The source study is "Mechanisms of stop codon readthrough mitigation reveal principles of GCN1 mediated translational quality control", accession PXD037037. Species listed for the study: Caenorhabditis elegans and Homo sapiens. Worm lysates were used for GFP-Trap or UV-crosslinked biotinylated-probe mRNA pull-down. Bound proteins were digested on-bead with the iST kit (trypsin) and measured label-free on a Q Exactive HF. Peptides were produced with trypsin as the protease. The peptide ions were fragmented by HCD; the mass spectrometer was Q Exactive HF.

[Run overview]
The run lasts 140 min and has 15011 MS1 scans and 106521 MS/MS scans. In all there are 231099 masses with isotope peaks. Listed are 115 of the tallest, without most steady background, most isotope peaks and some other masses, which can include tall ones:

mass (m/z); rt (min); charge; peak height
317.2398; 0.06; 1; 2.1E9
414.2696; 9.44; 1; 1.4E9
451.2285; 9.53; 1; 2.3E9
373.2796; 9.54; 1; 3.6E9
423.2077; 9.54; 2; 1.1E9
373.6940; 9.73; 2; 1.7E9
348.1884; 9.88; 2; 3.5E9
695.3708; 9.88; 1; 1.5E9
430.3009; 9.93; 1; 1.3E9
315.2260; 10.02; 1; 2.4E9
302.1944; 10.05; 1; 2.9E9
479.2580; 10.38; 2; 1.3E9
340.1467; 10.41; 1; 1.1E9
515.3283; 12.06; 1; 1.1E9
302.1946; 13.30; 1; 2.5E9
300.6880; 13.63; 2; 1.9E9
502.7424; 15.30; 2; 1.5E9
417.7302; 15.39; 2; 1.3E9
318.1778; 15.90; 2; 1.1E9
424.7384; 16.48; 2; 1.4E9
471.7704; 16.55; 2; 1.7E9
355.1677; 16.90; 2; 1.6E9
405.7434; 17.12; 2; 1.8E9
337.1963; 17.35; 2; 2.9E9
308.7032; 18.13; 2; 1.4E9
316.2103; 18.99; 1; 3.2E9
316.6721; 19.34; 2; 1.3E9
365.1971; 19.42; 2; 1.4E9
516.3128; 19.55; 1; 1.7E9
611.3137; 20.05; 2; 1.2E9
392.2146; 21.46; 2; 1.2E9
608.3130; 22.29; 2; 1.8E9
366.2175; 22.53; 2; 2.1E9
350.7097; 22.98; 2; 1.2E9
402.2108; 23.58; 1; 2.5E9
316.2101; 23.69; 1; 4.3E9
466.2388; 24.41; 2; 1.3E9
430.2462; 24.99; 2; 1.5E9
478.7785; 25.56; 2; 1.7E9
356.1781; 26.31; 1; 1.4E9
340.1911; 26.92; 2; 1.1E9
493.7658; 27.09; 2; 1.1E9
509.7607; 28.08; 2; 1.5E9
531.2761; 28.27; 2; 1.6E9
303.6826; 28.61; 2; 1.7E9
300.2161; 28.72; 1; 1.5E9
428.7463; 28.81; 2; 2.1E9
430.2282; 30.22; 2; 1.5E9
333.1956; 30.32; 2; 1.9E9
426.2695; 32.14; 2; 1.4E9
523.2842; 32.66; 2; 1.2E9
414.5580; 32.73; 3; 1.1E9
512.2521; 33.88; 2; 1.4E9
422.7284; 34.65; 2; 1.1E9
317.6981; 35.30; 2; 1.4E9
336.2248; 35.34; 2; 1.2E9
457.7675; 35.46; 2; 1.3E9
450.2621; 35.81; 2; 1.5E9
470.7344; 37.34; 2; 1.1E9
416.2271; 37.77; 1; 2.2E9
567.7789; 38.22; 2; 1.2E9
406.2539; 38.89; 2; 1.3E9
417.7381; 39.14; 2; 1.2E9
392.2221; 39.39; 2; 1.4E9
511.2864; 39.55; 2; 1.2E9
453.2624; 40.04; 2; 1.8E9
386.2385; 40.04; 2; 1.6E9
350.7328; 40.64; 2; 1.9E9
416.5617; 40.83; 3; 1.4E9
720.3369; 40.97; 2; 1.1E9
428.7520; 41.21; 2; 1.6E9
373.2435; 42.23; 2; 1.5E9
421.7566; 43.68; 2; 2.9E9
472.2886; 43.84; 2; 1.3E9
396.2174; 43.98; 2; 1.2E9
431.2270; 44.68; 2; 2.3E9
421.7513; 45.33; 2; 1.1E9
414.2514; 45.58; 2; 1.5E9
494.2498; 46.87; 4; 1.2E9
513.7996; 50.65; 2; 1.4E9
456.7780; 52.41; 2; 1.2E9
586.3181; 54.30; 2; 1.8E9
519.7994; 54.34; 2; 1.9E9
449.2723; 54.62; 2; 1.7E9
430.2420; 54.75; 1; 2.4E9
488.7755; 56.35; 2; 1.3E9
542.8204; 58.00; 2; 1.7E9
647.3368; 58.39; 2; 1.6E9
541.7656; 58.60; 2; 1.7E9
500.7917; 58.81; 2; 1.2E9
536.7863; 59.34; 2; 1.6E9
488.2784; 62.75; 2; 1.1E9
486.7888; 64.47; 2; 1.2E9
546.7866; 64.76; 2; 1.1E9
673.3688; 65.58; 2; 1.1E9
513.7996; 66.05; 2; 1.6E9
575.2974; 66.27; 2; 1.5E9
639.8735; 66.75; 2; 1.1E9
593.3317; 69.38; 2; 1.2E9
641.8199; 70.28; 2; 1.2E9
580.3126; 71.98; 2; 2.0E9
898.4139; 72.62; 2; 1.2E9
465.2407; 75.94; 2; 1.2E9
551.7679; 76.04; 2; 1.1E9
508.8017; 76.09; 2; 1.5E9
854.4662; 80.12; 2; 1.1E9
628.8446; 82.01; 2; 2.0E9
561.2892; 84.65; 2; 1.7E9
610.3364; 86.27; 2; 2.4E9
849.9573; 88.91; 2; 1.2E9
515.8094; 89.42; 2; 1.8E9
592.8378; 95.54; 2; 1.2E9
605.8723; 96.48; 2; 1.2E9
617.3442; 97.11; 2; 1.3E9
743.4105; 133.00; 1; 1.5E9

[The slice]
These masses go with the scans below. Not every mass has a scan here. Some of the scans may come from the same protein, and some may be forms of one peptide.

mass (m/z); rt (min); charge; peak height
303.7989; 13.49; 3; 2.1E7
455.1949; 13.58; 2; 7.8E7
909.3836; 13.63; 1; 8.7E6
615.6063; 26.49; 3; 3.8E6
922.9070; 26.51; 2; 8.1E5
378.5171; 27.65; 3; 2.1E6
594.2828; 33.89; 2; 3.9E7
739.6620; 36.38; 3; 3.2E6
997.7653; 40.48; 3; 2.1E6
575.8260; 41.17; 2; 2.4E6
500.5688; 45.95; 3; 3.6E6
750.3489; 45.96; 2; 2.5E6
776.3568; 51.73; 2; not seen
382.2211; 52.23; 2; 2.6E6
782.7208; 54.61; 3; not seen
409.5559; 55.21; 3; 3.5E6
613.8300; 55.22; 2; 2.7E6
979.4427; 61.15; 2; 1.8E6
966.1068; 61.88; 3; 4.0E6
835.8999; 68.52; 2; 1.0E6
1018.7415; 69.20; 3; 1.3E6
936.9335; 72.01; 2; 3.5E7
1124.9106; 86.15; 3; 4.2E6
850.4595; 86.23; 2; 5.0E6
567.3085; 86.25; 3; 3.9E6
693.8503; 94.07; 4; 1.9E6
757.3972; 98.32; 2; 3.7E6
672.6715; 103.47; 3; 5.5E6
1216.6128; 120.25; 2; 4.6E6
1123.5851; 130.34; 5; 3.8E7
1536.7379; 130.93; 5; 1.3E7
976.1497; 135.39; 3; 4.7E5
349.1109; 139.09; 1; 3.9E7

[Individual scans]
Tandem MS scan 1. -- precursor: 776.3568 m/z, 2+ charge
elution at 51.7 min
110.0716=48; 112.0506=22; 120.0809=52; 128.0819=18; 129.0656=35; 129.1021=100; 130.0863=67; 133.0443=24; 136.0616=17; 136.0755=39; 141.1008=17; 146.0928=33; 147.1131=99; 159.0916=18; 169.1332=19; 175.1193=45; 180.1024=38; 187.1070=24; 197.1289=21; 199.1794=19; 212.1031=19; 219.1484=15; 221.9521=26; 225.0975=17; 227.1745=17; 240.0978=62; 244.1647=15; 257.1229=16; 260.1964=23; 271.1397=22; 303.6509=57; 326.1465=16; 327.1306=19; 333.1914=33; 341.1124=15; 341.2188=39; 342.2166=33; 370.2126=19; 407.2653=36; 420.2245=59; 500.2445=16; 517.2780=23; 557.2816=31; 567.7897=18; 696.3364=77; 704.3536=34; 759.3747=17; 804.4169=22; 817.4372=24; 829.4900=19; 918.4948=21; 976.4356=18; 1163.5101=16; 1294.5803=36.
Fragment annotation:
y1-H2O	129.1021
y1	147.1131
y1-NH3	130.0863
b2-NH3	240.0978
y3	420.2245
imm F	120.0809
imm H	110.0716
y10	1294.5803
y5	704.3536
y2	333.1914
y4	557.2816
imm C(cam)	133.0443
y6	817.4372
y7	918.4948
b3-NH3	327.1306
imm W	159.0916
b8-H2O	976.4356
b3-H2O	326.1465
b2	257.1229
Best match: QQSC(cam)ETLFHSWK isolated at M+1
Match confidence: 0.99

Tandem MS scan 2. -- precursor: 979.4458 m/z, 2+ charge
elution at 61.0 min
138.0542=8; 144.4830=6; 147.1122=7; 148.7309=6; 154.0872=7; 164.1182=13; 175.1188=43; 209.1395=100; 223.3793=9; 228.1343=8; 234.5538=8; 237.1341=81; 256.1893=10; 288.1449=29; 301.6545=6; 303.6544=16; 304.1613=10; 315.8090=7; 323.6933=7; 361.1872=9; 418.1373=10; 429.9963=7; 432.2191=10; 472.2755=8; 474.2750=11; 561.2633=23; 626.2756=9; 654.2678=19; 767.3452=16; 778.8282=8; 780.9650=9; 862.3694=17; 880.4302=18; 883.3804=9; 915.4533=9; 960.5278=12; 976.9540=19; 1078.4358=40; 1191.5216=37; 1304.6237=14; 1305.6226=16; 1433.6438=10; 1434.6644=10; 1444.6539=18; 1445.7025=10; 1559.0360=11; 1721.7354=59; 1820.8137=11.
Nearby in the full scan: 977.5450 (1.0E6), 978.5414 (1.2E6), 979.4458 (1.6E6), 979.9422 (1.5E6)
Fragment annotation:
a2	209.1395
b2	237.1341
y13	1721.7354
y1	175.1188
y8	1078.4358
y9	1191.5216
y4	561.2633
b5	654.2678
b7	880.4302
y6	862.3694
b6	767.3452
y10 M+1	1305.6226
y10	1304.6237
y14	1820.8137
y3	432.2191
y11	1433.6438
y2	304.1613
C(cam)QE internal	418.1373
b14-H2O++	883.3804
Best match: HVC(cam)QEIISEWDEQER
Match confidence: 0.90

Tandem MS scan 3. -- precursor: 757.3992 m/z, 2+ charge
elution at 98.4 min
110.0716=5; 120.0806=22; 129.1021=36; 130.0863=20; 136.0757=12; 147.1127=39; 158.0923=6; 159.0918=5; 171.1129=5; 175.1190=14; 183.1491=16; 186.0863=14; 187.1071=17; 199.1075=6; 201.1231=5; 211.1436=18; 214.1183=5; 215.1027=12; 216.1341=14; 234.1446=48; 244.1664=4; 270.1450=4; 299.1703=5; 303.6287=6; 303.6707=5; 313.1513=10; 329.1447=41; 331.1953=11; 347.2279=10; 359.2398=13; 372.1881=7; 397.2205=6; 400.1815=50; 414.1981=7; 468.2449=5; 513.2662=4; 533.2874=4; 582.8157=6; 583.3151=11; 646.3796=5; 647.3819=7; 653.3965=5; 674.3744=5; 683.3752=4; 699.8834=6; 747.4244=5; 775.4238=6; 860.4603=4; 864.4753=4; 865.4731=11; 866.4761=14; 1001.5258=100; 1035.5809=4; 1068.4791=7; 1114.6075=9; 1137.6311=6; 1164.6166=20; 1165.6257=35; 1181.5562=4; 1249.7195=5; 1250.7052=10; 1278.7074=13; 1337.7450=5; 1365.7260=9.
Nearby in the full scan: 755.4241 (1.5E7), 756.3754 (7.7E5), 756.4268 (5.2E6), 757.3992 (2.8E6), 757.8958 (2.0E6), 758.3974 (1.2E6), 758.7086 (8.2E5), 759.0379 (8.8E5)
Fragment annotation:
y9	1001.5258
b4	400.1815
b3	329.1447
a2	187.1071
y1	175.1190
y3	359.2398
b2	215.1027
y10	1114.6075
a4	372.1881
y13++	699.8834
y1-NH3	158.0923
y7	775.4238
NAL internal	299.1703
b5	513.2662
Best match: DVNALPETLSDALR
Match confidence: 0.90

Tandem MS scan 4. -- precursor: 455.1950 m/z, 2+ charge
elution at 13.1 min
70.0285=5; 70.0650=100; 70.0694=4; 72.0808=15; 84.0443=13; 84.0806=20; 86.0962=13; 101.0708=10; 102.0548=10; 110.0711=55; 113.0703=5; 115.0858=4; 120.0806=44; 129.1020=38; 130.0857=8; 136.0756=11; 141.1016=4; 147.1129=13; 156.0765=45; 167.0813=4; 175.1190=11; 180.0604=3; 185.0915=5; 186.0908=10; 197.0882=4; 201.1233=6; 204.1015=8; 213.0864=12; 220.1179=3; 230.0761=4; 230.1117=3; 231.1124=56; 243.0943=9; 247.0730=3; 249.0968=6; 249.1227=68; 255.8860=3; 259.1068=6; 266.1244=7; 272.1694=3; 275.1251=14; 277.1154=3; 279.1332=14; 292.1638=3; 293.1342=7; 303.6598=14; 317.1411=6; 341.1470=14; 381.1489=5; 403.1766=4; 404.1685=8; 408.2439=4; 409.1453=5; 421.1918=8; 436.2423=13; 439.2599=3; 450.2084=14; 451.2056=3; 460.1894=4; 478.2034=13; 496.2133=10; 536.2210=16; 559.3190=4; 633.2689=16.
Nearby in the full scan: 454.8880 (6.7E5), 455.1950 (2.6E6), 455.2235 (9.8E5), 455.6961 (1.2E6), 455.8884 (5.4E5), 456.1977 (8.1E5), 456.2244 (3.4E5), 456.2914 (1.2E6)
Fragment annotation:
imm P	70.0650
a2	249.1227
imm H	110.0711
y1	156.0765
imm F	120.0806
y4	536.2210
y5	633.2689
y2-H2O	275.1251
PDQH internal	478.2034
imm E-H2O	84.0443
PD internal	213.0864
a1	102.0548
imm Q	101.0708
y3-NH3	404.1685
y3	421.1918
y2	293.1342
QH internal	266.1244
y5++	317.1411
b2-H2O	259.1068
DQH internal	381.1489
PD-CO internal	185.0915
b2	277.1154
Best match: EFPDQHH
Match confidence: 0.98

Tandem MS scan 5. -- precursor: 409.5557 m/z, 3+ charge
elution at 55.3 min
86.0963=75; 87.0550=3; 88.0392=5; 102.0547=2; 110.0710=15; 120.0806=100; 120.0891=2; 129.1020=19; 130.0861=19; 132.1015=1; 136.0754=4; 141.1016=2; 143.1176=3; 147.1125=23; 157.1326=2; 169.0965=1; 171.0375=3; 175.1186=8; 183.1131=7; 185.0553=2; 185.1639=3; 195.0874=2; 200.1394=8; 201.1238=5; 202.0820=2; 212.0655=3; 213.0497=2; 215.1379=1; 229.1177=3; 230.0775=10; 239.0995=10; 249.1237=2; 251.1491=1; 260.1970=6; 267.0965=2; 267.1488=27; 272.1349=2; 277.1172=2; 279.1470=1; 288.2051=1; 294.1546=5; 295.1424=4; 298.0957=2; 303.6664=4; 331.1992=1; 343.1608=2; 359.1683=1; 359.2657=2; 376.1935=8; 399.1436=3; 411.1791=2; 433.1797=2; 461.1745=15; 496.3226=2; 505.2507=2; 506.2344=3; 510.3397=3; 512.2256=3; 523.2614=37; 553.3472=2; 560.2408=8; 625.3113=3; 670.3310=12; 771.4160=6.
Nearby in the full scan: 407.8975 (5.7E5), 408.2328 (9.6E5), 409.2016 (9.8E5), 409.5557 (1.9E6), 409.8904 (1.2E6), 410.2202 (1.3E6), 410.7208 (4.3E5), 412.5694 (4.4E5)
Fragment annotation:
imm L/I	86.0963
y1	147.1125
y1-H2O	129.1020
y1-NH3	130.0861
imm H	110.0710
y6	771.4160
y2	260.1970
a2	201.1238
imm D	88.0392
y4	510.3397
LTC(cam)H internal	512.2256
b2	229.1177
TC(cam)H internal	399.1436
imm N	87.0550
C(cam)HL internal	411.1791
b3	343.1608
Best match: LDNLTC(cam)HLLK
Match confidence: 0.99

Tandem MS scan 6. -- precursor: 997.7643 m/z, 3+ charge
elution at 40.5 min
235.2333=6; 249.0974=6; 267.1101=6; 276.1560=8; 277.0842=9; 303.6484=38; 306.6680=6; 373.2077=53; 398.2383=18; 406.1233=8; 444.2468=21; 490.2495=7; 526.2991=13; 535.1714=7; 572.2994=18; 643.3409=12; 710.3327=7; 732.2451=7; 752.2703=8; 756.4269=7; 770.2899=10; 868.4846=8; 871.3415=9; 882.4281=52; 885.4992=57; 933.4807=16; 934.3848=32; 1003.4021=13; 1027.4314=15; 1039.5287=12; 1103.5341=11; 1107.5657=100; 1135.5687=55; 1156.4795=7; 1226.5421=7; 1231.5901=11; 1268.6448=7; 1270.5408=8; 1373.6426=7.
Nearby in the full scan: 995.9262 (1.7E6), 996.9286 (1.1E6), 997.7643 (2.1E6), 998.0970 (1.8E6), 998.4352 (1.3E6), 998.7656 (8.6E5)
Fragment annotation:
y3	373.2077
y4	444.2468
y6	572.2994
b10	1027.4314
y7	643.3409
y12	1231.5901
y11	1103.5341
b7	770.2899
b8	871.3415
y2	276.1560
b7-H2O	752.2703
b11	1156.4795
y13-CH4SO	1268.6448
y8	756.4269
b2-H2O	249.0974
b2	267.1101
Best match: EHASC(cam)GQTGVENM(ox)QNTQAM(ox)ELAGAAPEK
Match confidence: 0.90

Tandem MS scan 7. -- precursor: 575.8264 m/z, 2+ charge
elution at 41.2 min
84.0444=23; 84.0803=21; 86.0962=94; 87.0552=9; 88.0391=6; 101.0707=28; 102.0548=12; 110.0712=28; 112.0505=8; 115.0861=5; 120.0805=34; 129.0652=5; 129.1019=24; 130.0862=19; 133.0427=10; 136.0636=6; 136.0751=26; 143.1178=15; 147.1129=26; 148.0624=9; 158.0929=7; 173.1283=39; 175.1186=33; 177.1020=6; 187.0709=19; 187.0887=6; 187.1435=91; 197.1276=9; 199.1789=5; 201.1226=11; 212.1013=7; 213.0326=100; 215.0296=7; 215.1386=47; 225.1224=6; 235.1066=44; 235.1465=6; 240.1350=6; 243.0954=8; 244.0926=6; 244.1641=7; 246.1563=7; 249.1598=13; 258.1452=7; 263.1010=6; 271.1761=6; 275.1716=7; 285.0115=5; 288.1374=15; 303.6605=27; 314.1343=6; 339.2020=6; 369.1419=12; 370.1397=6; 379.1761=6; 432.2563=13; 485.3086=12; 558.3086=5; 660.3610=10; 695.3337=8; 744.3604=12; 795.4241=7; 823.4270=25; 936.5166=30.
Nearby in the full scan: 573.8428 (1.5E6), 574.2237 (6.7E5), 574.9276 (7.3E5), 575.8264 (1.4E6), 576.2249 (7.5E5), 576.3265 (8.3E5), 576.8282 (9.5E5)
Fragment annotation:
imm L/I	86.0962
a2	187.1435
b2	215.1386
y7	936.5166
imm Y	136.0751
y1	147.1129
y6	823.4270
y1-H2O	129.1019
imm E-H2O	84.0444
imm K-NH3	84.0803
y1-NH3	130.0862
y3	432.2563
imm E	102.0548
y5	660.3610
b2-H2O	197.1276
y2-H2O	258.1452
imm D	88.0391
Best match: TIIYLDREK
Match confidence: 0.98

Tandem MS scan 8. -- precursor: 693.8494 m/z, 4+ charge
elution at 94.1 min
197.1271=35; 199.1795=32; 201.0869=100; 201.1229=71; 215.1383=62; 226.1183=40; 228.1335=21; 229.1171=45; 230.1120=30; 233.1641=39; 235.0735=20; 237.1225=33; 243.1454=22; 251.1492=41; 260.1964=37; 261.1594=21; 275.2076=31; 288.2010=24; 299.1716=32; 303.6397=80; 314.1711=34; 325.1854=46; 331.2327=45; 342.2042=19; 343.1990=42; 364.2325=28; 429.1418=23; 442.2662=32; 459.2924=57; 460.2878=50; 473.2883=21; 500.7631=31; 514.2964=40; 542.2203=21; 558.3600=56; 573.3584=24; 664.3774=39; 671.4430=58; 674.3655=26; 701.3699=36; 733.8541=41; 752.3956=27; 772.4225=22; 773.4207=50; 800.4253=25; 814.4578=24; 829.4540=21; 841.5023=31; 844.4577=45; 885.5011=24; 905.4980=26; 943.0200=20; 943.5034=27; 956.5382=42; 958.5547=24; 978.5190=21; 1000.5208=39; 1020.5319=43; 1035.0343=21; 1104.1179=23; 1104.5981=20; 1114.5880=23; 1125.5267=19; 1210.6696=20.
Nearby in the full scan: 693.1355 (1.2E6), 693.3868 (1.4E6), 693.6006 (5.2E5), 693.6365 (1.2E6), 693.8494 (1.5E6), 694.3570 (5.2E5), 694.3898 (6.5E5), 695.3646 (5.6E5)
Fragment annotation:
b2	215.1383
y6	671.4430
y4	459.2924
y5	558.3600
b3-H2O	325.1854
y3	331.2327
y9	1020.5319
y9-CH4SO	956.5382
b3	343.1990
b14++	733.8541
y2	260.1964
b2-H2O	197.1271
VQA internal	299.1716
y4-NH3	442.2662
Best match: LTQLASGHSHGTFEWVDSM(ox)LVQALK isolated at M+1
Match confidence: 0.90

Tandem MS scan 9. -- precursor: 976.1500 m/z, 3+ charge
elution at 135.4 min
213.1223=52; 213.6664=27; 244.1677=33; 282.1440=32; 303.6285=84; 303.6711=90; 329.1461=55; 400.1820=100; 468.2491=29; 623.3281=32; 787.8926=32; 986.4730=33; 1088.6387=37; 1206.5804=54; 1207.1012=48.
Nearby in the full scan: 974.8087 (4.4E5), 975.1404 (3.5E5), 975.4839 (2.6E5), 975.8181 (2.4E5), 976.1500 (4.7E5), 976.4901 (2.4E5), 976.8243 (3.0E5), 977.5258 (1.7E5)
Fragment annotation:
b4	400.1820
b3	329.1461
y21++	1206.5804
y17++	986.4730
Best match: DVNALPETLSDALRQWFELVTASDHP isolated at M+2
Match confidence: 0.60

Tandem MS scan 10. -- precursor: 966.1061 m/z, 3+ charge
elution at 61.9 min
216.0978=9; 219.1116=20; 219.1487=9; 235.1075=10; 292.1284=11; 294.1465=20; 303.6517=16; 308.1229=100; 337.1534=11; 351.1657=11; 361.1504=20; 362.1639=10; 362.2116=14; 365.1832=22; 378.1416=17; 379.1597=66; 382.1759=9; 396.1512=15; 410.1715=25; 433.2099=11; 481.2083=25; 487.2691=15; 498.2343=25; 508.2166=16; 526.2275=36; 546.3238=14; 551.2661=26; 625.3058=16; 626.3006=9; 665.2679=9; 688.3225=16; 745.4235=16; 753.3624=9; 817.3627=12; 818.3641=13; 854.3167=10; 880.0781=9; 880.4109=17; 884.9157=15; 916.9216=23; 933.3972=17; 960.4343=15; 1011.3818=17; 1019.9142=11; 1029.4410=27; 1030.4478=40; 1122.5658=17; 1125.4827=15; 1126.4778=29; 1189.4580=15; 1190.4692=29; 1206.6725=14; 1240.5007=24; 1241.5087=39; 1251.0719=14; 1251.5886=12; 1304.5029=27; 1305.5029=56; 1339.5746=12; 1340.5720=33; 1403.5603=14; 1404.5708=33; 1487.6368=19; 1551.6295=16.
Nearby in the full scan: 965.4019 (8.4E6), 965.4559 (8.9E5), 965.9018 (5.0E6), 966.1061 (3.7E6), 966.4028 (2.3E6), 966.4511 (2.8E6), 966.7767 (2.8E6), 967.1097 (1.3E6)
Fragment annotation:
b8-H2O++	361.1504
b20-NH3++	1011.3818
y26+++ M+1	880.4109
b3-H2O	378.1416
y7	745.4235
b3	396.1512
precursor-NH3+++	960.4343
y5	546.3238
y25++	1251.0719
b20++	1019.9142
b9	854.3167
y26+++	880.0781
Best match: EEHGSGAADANQAEGHESNFIAQLASQK
Match confidence: 0.60
Likely co-fragmented peptide: SGYAFVDC(cam)PDEHWAM(ox)K, 2+, precursor 964.90. Ions: y2 294.1465, b3 308.1229, y3 365.1832, b4 379.1597, b5 526.2275, y4 551.2661, y5 688.3225, y6 817.3627, y8 1029.4410, y10 1304.5029

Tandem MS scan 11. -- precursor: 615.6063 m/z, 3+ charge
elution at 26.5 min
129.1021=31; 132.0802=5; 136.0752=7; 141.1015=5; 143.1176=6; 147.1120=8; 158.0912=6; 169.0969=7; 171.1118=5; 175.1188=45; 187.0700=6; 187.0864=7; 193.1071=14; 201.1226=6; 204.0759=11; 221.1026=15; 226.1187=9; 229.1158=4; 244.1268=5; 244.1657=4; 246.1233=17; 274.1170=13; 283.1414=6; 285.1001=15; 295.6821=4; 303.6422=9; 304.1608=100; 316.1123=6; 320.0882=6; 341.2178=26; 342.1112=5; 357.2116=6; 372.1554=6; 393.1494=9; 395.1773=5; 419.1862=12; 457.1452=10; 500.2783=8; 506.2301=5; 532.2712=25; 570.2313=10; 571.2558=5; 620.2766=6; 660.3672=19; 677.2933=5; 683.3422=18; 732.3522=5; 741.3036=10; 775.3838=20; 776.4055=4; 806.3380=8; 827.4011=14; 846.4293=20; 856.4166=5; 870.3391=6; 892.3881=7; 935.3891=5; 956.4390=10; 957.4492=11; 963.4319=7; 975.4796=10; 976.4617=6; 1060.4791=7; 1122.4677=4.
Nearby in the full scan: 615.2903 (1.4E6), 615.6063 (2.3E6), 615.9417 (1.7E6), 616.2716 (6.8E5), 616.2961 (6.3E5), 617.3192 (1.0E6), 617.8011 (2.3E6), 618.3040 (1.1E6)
Fragment annotation:
y2	304.1608
y1	175.1188
y4	532.2712
y6	775.3838
y7	846.4293
y5	660.3672
b2-CH4SO	221.1026
b2	285.1001
y3	419.1862
y8-H2O	957.4492
b7	741.3036
b4	457.1452
b5	570.2313
y8	975.4796
b4-CH4SO	393.1494
b8-CH4SO	806.3380
DL-CO internal	201.1226
b6-CH4SO	620.2766
GE internal	187.0700
y1-NH3	158.0912
GEE internal	316.1123
DKL internal	357.2116
M(ox)GD internal	320.0882
b8	870.3391
DK internal	244.1268
b9-CH4SO	935.3891
DL internal	229.1158
Best match: HM(ox)GDLNGEEADKLDER
Match confidence: 0.99

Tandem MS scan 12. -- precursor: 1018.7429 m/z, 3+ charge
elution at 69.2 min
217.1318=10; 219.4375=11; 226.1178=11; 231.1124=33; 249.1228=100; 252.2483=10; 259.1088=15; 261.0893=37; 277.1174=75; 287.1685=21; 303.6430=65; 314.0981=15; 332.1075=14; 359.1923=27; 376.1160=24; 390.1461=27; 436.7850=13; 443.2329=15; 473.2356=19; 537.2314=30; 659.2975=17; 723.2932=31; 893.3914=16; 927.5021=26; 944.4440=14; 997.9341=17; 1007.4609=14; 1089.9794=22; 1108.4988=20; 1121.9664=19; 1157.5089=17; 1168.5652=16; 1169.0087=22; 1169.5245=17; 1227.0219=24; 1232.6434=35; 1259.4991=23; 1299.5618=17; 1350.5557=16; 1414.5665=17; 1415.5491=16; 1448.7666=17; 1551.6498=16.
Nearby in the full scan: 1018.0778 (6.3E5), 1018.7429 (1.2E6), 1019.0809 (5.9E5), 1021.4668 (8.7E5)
Fragment annotation:
a2	249.1228
b2	277.1174
y7	723.2932
y5	537.2314
b3-H2O	390.1461
MED internal	376.1160
y3-CH4SO	287.1685
y5-CH4SO	473.2356
y22++	1121.9664
y13	1299.5618
y14	1414.5665
y7-CH4SO	659.2975
y9	893.3914
y15	1551.6498
b2-H2O	259.1088
EDS-H2O internal	314.0981
y11	1007.4609
EDS internal	332.1075
Best match: EFMEDSAGEGATEFHDYEGGGIGEGEGM(ox)K isolated at M+2
Match confidence: 0.90

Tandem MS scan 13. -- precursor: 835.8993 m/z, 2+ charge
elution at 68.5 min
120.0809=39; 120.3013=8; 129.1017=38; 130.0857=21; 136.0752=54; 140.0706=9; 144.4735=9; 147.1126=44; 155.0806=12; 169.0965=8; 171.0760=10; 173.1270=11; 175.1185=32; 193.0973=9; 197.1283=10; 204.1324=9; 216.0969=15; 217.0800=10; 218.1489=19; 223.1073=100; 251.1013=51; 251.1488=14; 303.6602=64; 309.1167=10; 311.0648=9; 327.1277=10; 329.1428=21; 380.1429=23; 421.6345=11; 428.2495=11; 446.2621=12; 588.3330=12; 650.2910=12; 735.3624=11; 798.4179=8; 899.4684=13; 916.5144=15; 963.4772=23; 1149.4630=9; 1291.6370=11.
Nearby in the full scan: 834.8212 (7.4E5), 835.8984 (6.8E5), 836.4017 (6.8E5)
Fragment annotation:
a2	223.1073
imm Y	136.0752
b2	251.1013
y1	147.1126
y1-H2O	129.1017
y9	963.4772
b3	380.1429
y1-NH3	130.0857
y2	218.1489
SQ internal	216.0969
y6	588.3330
y4	446.2621
y7	735.3624
y4-H2O	428.2495
ES internal	217.0800
Best match: SYESQIEVM(ox)AAEVAK
Match confidence: 0.99

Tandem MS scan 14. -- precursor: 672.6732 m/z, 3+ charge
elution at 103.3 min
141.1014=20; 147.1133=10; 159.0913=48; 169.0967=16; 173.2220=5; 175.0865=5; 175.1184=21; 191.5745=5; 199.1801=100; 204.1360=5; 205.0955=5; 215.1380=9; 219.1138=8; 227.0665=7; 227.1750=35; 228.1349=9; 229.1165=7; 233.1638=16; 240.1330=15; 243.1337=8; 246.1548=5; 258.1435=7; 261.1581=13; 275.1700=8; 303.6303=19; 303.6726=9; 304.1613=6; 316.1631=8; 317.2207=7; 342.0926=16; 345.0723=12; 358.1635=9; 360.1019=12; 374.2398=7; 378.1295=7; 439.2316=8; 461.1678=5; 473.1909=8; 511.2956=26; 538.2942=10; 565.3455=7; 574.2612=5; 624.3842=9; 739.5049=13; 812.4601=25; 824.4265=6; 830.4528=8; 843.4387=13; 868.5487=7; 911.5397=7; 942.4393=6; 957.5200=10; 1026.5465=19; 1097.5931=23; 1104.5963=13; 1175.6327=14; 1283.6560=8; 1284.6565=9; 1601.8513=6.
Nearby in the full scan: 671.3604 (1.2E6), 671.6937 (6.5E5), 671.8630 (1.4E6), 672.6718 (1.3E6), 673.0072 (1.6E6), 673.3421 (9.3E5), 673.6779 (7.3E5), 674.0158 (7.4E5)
Fragment annotation:
a2	199.1801
imm W	159.0913
b2	227.1750
y4	511.2956
y7	812.4601
y10	1097.5931
y9	1026.5465
EDD-H2O internal	342.0926
EDD internal	360.1019
y1	147.1133
TL internal	215.1380
VQ internal	228.1349
y5	624.3842
y11 M+1	1284.6565
y2	275.1700
y11	1283.6560
STLH internal	439.2316
LE internal	243.1337
y2-NH3	258.1435
y8	911.5397
DDF internal	378.1295
y3	374.2398
Best match: LLEDDFWADVSTLHVQK
Match confidence: 0.99

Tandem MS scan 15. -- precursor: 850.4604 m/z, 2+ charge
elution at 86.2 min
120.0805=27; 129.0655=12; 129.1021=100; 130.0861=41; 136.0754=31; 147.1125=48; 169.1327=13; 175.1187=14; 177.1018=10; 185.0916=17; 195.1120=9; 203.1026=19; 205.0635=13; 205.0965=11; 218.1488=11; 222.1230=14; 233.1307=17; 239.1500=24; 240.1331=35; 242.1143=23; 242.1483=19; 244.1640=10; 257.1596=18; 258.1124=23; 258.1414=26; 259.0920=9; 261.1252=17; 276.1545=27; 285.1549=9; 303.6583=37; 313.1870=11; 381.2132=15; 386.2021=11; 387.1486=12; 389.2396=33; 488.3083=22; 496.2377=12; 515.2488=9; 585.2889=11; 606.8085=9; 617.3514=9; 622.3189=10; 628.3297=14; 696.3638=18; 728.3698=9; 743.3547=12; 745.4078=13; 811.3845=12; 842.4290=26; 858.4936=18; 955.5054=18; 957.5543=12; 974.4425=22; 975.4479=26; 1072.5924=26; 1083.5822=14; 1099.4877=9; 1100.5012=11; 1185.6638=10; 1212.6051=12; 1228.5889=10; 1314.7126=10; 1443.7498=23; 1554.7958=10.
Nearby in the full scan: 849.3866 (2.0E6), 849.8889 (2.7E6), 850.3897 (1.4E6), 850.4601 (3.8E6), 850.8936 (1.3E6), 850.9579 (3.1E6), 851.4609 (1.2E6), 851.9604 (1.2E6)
Fragment annotation:
y1-H2O	129.1021
y1	147.1125
y1-NH3	130.0861
b2-NH3	240.1331
y3	389.2396
y2	276.1545
y9	1072.5924
y2-H2O	258.1414
b7	842.4290
b2-H2O	239.1500
y12	1443.7498
y4	488.3083
IQ internal	242.1483
y7	858.4936
b8	955.5054
b2	257.1596
b5	628.3297
b9	1083.5822
y6	745.4078
b10	1212.6051
y8	957.5543
QEE internal	387.1486
b6	743.3547
b3	386.2021
y10	1185.6638
y13-NH3	1554.7958
y11	1314.7126
y5	617.3514
EE internal	259.0920
y6-NH3	728.3698
b4	515.2488
b10++	606.8085
Best match: KQEEIDVIQEVLEK
Match confidence: 0.99
Likely co-fragmented peptide: TTGFGM(ox)IYDSLDYAK, 2+, precursor 849.39. Ions: b2 203.1026, y2 218.1488, y3 381.2132, y4 496.2377, y7 811.3845, y8 974.4425

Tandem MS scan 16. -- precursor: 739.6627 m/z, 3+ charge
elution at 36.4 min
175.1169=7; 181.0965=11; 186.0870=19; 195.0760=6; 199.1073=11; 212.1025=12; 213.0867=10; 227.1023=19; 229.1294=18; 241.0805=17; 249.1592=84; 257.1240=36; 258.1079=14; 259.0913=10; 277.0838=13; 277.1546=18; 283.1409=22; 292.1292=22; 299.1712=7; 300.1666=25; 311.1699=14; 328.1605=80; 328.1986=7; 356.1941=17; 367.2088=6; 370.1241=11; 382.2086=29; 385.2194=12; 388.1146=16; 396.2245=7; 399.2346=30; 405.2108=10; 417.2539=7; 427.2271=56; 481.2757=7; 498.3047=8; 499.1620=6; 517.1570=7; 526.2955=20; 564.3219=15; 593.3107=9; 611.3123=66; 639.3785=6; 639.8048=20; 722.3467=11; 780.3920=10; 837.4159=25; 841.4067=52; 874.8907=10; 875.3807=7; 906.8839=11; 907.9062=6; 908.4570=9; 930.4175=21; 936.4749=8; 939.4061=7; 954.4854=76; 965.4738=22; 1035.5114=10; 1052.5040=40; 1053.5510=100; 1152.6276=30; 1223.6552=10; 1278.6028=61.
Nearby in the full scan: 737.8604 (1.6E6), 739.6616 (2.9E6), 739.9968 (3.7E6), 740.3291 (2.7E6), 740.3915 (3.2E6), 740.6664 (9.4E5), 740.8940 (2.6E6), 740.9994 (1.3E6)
Fragment annotation:
a2	249.1592
y12	1278.6028
y10	1052.5040
y7	837.4159
y9	965.4738
y12++	639.8048
b2	277.1546
y4	564.3219
y16++	906.8839
b3	405.2108
y6	780.3920
y16-CH4SO++	874.8907
y8	908.4570
y3	417.2539
Best match: IYQEEEM(ox)PESGAGSEFNRK
Match confidence: 0.99
Likely co-fragmented peptide: AGGAAVVITEPEHTK, 2+, precursor 740.39. Ions: b3 186.0870, b4 257.1240, b5 328.1605, y3 385.2194, b6 427.2271, b7 526.2955, y5 611.3123, b8 639.3785, y8 954.4854, y9 1053.5510, y11 1223.6552

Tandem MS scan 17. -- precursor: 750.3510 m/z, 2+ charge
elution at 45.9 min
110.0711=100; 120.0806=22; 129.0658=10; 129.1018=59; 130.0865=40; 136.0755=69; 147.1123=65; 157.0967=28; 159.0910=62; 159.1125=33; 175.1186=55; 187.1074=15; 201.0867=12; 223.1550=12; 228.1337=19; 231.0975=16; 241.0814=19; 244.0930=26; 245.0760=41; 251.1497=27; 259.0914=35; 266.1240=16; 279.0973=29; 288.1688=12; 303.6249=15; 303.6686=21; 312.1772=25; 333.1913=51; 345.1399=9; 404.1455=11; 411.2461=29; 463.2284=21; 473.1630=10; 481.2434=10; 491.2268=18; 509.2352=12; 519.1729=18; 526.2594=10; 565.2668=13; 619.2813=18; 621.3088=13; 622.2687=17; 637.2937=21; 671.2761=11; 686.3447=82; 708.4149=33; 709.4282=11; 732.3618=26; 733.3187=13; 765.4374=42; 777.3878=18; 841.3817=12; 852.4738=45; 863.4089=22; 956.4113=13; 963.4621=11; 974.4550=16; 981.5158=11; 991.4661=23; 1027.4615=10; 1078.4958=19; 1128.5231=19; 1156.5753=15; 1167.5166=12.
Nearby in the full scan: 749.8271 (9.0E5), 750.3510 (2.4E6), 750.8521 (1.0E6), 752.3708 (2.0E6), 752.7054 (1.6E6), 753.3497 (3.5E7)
Fragment annotation:
imm H	110.0711
y1	147.1123
imm W	159.0910
y1-H2O	129.1018
y2	333.1913
y1-NH3	130.0865
b2	259.0914
b6-H2O	732.3618
y7	991.4661
y6	863.4089
b5	637.2937
b2-H2O	241.0814
y8	1128.5231
b5-H2O	619.2813
b4-H2O	491.2268
y4	622.2687
a2	231.0975
y9++	621.3088
b9	1167.5166
b4	509.2352
a4	481.2434
Best match: EELHQLQC(cam)EWK
Match confidence: 0.99

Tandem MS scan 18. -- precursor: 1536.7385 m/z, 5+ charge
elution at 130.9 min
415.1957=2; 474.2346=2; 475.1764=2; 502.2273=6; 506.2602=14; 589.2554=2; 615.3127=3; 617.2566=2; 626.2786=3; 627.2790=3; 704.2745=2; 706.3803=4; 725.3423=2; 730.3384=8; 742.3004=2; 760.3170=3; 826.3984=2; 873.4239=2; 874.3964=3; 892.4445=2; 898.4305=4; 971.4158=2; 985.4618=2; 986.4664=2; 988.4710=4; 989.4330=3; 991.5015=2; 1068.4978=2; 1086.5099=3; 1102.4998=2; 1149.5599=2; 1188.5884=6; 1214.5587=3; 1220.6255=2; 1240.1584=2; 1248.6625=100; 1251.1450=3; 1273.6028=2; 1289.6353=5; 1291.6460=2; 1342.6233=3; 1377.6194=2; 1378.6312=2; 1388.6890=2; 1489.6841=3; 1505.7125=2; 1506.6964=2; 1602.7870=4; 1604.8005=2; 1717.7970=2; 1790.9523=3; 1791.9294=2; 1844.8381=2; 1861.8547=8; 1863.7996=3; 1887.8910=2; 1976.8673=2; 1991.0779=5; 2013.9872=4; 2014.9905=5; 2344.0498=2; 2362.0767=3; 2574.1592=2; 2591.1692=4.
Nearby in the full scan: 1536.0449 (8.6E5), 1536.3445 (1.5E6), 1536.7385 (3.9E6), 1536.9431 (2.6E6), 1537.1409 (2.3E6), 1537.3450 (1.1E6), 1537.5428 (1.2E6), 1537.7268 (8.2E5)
Fragment annotation: no assignments
Best match: no peptide assigned

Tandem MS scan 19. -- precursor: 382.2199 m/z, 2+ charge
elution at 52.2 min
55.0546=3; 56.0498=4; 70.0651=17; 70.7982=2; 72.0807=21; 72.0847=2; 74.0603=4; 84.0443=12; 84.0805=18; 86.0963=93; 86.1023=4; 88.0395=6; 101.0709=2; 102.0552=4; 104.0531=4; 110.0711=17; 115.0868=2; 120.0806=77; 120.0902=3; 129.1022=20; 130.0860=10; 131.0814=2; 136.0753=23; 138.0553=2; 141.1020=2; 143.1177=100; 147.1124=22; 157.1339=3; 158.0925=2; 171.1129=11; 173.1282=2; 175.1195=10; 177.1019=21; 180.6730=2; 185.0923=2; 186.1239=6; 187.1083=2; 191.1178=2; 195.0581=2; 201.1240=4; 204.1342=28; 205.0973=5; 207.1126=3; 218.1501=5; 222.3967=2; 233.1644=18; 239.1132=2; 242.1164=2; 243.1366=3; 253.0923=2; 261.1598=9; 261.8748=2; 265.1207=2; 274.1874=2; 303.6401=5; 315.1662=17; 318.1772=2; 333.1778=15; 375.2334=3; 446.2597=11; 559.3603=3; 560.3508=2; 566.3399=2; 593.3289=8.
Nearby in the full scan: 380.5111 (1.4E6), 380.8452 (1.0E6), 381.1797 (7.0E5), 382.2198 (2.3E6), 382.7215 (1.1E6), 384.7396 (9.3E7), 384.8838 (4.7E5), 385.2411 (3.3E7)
Fragment annotation:
a2	143.1177
imm L/I	86.0963
imm F	120.0806
y2	204.1342
y1	147.1124
y1-H2O	129.1022
LF-CO internal	233.1644
imm K-NH3	84.0805
y3-H2O	315.1662
y3	333.1778
imm E-H2O	84.0443
y4	446.2597
b2	171.1129
y1-NH3	130.0860
LF internal	261.1598
y5	593.3289
y2-H2O	186.1239
imm E	102.0552
y2-NH3	187.1083
b3	318.1772
Best match: GLFLEGK
Match confidence: 0.98

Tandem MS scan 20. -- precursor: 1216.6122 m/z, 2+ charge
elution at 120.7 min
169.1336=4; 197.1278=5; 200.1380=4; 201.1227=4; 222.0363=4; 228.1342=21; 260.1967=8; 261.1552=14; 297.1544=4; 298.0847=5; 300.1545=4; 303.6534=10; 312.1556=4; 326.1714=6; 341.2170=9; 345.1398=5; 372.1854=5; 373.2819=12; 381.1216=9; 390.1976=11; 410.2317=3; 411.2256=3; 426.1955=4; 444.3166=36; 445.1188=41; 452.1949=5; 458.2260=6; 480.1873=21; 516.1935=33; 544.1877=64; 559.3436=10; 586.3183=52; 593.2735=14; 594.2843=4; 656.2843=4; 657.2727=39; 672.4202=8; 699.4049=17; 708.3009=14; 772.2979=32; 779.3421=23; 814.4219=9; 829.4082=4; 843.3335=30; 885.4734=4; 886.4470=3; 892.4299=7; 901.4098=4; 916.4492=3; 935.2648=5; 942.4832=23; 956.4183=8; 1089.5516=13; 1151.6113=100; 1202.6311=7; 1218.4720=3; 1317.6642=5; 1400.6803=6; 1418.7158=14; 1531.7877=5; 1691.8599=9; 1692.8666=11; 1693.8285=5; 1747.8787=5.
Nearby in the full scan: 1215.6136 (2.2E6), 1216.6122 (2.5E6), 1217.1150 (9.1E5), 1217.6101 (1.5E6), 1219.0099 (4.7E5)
Fragment annotation:
y6	586.3183
y10	942.4832
b2	228.1342
y7	699.4049
y14	1418.7158
y3	261.1552
y11	1089.5516
y4	390.1976
y8	814.4219
b3	341.2170
y12	1202.6311
LSEQ internal	458.2260
DLP internal	326.1714
y14-H2O	1400.6803
SEQ internal	345.1398
y4-H2O	372.1854
y13	1317.6642
y15	1531.7877
y17	1747.8787
a2	200.1380
b8	901.4098
y9	885.4734
ADL internal	300.1545
b4-NH3	411.2256
b4-H2O	410.2317
Best match: INLSEQTDITDLFGADLPVEGGK
Match confidence: 0.99

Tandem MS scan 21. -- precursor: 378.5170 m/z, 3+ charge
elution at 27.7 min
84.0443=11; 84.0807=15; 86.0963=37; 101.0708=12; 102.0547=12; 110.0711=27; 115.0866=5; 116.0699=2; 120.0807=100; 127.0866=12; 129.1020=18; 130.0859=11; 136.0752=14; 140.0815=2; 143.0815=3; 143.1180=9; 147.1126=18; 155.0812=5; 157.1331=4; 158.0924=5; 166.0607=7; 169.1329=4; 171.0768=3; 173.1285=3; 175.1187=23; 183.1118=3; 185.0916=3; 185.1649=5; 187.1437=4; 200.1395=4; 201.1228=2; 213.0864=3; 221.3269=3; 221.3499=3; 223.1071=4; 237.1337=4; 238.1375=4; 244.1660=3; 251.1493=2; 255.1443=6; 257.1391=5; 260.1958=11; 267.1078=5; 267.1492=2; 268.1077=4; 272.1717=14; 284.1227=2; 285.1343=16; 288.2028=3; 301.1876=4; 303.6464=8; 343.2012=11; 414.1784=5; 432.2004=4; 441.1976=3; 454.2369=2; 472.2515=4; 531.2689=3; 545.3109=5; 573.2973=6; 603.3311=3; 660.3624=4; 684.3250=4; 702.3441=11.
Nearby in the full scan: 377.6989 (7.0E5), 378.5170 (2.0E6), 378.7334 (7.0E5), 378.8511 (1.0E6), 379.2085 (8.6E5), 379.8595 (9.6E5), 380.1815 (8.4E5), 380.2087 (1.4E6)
Fragment annotation:
imm F	120.0807
imm H	110.0711
y1	175.1187
y2	272.1717
imm E	102.0547
imm E-H2O	84.0443
y6	702.3441
y2-NH3	255.1443
y5	573.2973
FHE internal	414.1784
y1-NH3	158.0924
b3	432.2004
y4	472.2515
y6-H2O	684.3250
a2	267.1492
y4-H2O	454.2369
Best match: FFHETEAPR
Match confidence: 0.85
Could also be: SLDLSWC(cam)PR, 0.10

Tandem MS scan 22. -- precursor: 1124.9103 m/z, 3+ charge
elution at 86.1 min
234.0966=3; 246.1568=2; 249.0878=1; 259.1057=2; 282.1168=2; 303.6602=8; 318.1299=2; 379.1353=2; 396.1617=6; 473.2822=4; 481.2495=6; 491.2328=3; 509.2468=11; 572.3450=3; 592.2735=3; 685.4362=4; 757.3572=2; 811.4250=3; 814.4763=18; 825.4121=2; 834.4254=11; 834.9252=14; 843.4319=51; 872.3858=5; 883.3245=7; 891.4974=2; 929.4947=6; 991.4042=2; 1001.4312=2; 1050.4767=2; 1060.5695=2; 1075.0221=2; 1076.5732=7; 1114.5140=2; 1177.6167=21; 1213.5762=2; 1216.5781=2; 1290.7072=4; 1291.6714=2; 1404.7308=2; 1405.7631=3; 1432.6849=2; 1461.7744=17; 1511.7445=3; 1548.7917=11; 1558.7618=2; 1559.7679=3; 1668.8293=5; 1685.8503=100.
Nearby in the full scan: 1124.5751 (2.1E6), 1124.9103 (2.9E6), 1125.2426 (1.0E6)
Fragment annotation: no assignments
Best match: no confident match

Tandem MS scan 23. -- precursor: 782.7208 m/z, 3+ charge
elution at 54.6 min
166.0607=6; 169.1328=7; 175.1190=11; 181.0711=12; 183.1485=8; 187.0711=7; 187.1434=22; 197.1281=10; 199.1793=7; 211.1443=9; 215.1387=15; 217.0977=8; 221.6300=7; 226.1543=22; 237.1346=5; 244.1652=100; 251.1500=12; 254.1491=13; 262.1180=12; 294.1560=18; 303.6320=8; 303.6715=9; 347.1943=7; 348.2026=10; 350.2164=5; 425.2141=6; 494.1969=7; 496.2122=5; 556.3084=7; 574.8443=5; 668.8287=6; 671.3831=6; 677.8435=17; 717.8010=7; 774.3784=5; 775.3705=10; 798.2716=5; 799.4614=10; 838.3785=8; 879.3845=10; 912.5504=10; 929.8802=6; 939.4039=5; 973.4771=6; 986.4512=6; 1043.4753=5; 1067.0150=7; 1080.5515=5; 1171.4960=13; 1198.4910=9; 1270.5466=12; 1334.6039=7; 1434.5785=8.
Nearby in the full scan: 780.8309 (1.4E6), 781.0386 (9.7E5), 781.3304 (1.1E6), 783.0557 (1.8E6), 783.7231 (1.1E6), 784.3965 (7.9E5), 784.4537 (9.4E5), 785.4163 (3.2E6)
Fragment annotation:
y2	244.1652
y2-H2O	226.1543
a2	187.1434
b2	215.1387
b3-H2O	254.1491
HI internal	251.1500
y7	799.4614
y8	912.5504
b2-H2O	197.1281
b12	1198.4910
IP internal	211.1443
IP-CO internal	183.1485
b16++	838.3785
b14	1434.5785
GE internal	187.0711
b14++	717.8010
PHSGD internal	494.1969
b19-H2O++	986.4512
y18++	973.4771
b9	939.4039
VHI internal	350.2164
b20-NH3++	1043.4753
y10++	574.8443
VH internal	237.1346
Best match: LTGEGSC(cam)PHSGDVHIQINSIPK
Match confidence: 0.90

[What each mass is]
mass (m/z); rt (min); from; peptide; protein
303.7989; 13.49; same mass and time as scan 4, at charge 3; EFPDQHH; NDUFB6
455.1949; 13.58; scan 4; EFPDQHH; NDUFB6
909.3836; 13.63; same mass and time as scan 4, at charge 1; EFPDQHH; NDUFB6
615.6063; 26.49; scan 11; HM(ox)GDLNGEEADKLDER; MDN1
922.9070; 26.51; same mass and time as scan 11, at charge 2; HM(ox)GDLNGEEADKLDER; MDN1
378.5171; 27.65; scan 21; FFHETEAPR; -
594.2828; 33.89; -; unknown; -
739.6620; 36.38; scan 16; IYQEEEM(ox)PESGAGSEFNRK; GTF2F1
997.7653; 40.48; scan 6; EHASC(cam)GQTGVENM(ox)QNTQAM(ox)ELAGAAPEK; MDN1
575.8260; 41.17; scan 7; TIIYLDREK; MDN1
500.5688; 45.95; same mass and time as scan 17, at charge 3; EELHQLQC(cam)EWK; MDN1
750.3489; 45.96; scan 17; EELHQLQC(cam)EWK; MDN1
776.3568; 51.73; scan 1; QQSC(cam)ETLFHSWK isolated at M+1; MDN1
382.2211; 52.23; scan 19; GLFLEGK; MDN1
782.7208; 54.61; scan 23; LTGEGSC(cam)PHSGDVHIQINSIPK; RNFT1
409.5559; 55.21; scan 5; LDNLTC(cam)HLLK; MDN1
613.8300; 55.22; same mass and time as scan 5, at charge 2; LDNLTC(cam)HLLK; MDN1
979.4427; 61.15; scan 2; HVC(cam)QEIISEWDEQER; MDN1
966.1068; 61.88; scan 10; EEHGSGAADANQAEGHESNFIAQLASQK (uncertain); MDN1, if the peptide is right
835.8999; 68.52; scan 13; SYESQIEVM(ox)AAEVAK; SMC2
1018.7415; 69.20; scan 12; EFMEDSAGEGATEFHDYEGGGIGEGEGM(ox)K isolated at M+2; MDN1
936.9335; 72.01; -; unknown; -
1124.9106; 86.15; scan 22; unknown; -
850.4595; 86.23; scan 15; KQEEIDVIQEVLEK; MDN1
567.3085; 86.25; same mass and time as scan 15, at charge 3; KQEEIDVIQEVLEK; MDN1
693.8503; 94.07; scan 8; LTQLASGHSHGTFEWVDSM(ox)LVQALK isolated at M+1; MDN1
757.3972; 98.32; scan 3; DVNALPETLSDALR; MDN1
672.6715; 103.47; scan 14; LLEDDFWADVSTLHVQK; MDN1
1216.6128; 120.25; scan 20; INLSEQTDITDLFGADLPVEGGK; MDN1
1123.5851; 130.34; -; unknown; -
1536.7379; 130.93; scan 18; unknown; -
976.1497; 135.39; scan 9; DVNALPETLSDALRQWFELVTASDHP isolated at M+2 (uncertain); MDN1, if the peptide is right
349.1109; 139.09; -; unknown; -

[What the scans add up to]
- Scans 1, 2, 3, 5, 6, 7, 8, 11, 12, 14, 15, 17, 19 and 20: 14 peptides of Midasin (MDN1, Q9NU22, Homo sapiens). These scans cover residues 1312-1325, 1777-1799, 2210-2234, 2634-2642, 3256-3266, 3303-3312, 3526-3540, 4406-4417, 4557-4573, 4659-4687, 4762-4777, 5029-5056, 5500-5506 and 5571-5584 of its 5596 residues. Scans 9 and 10 may belong here too.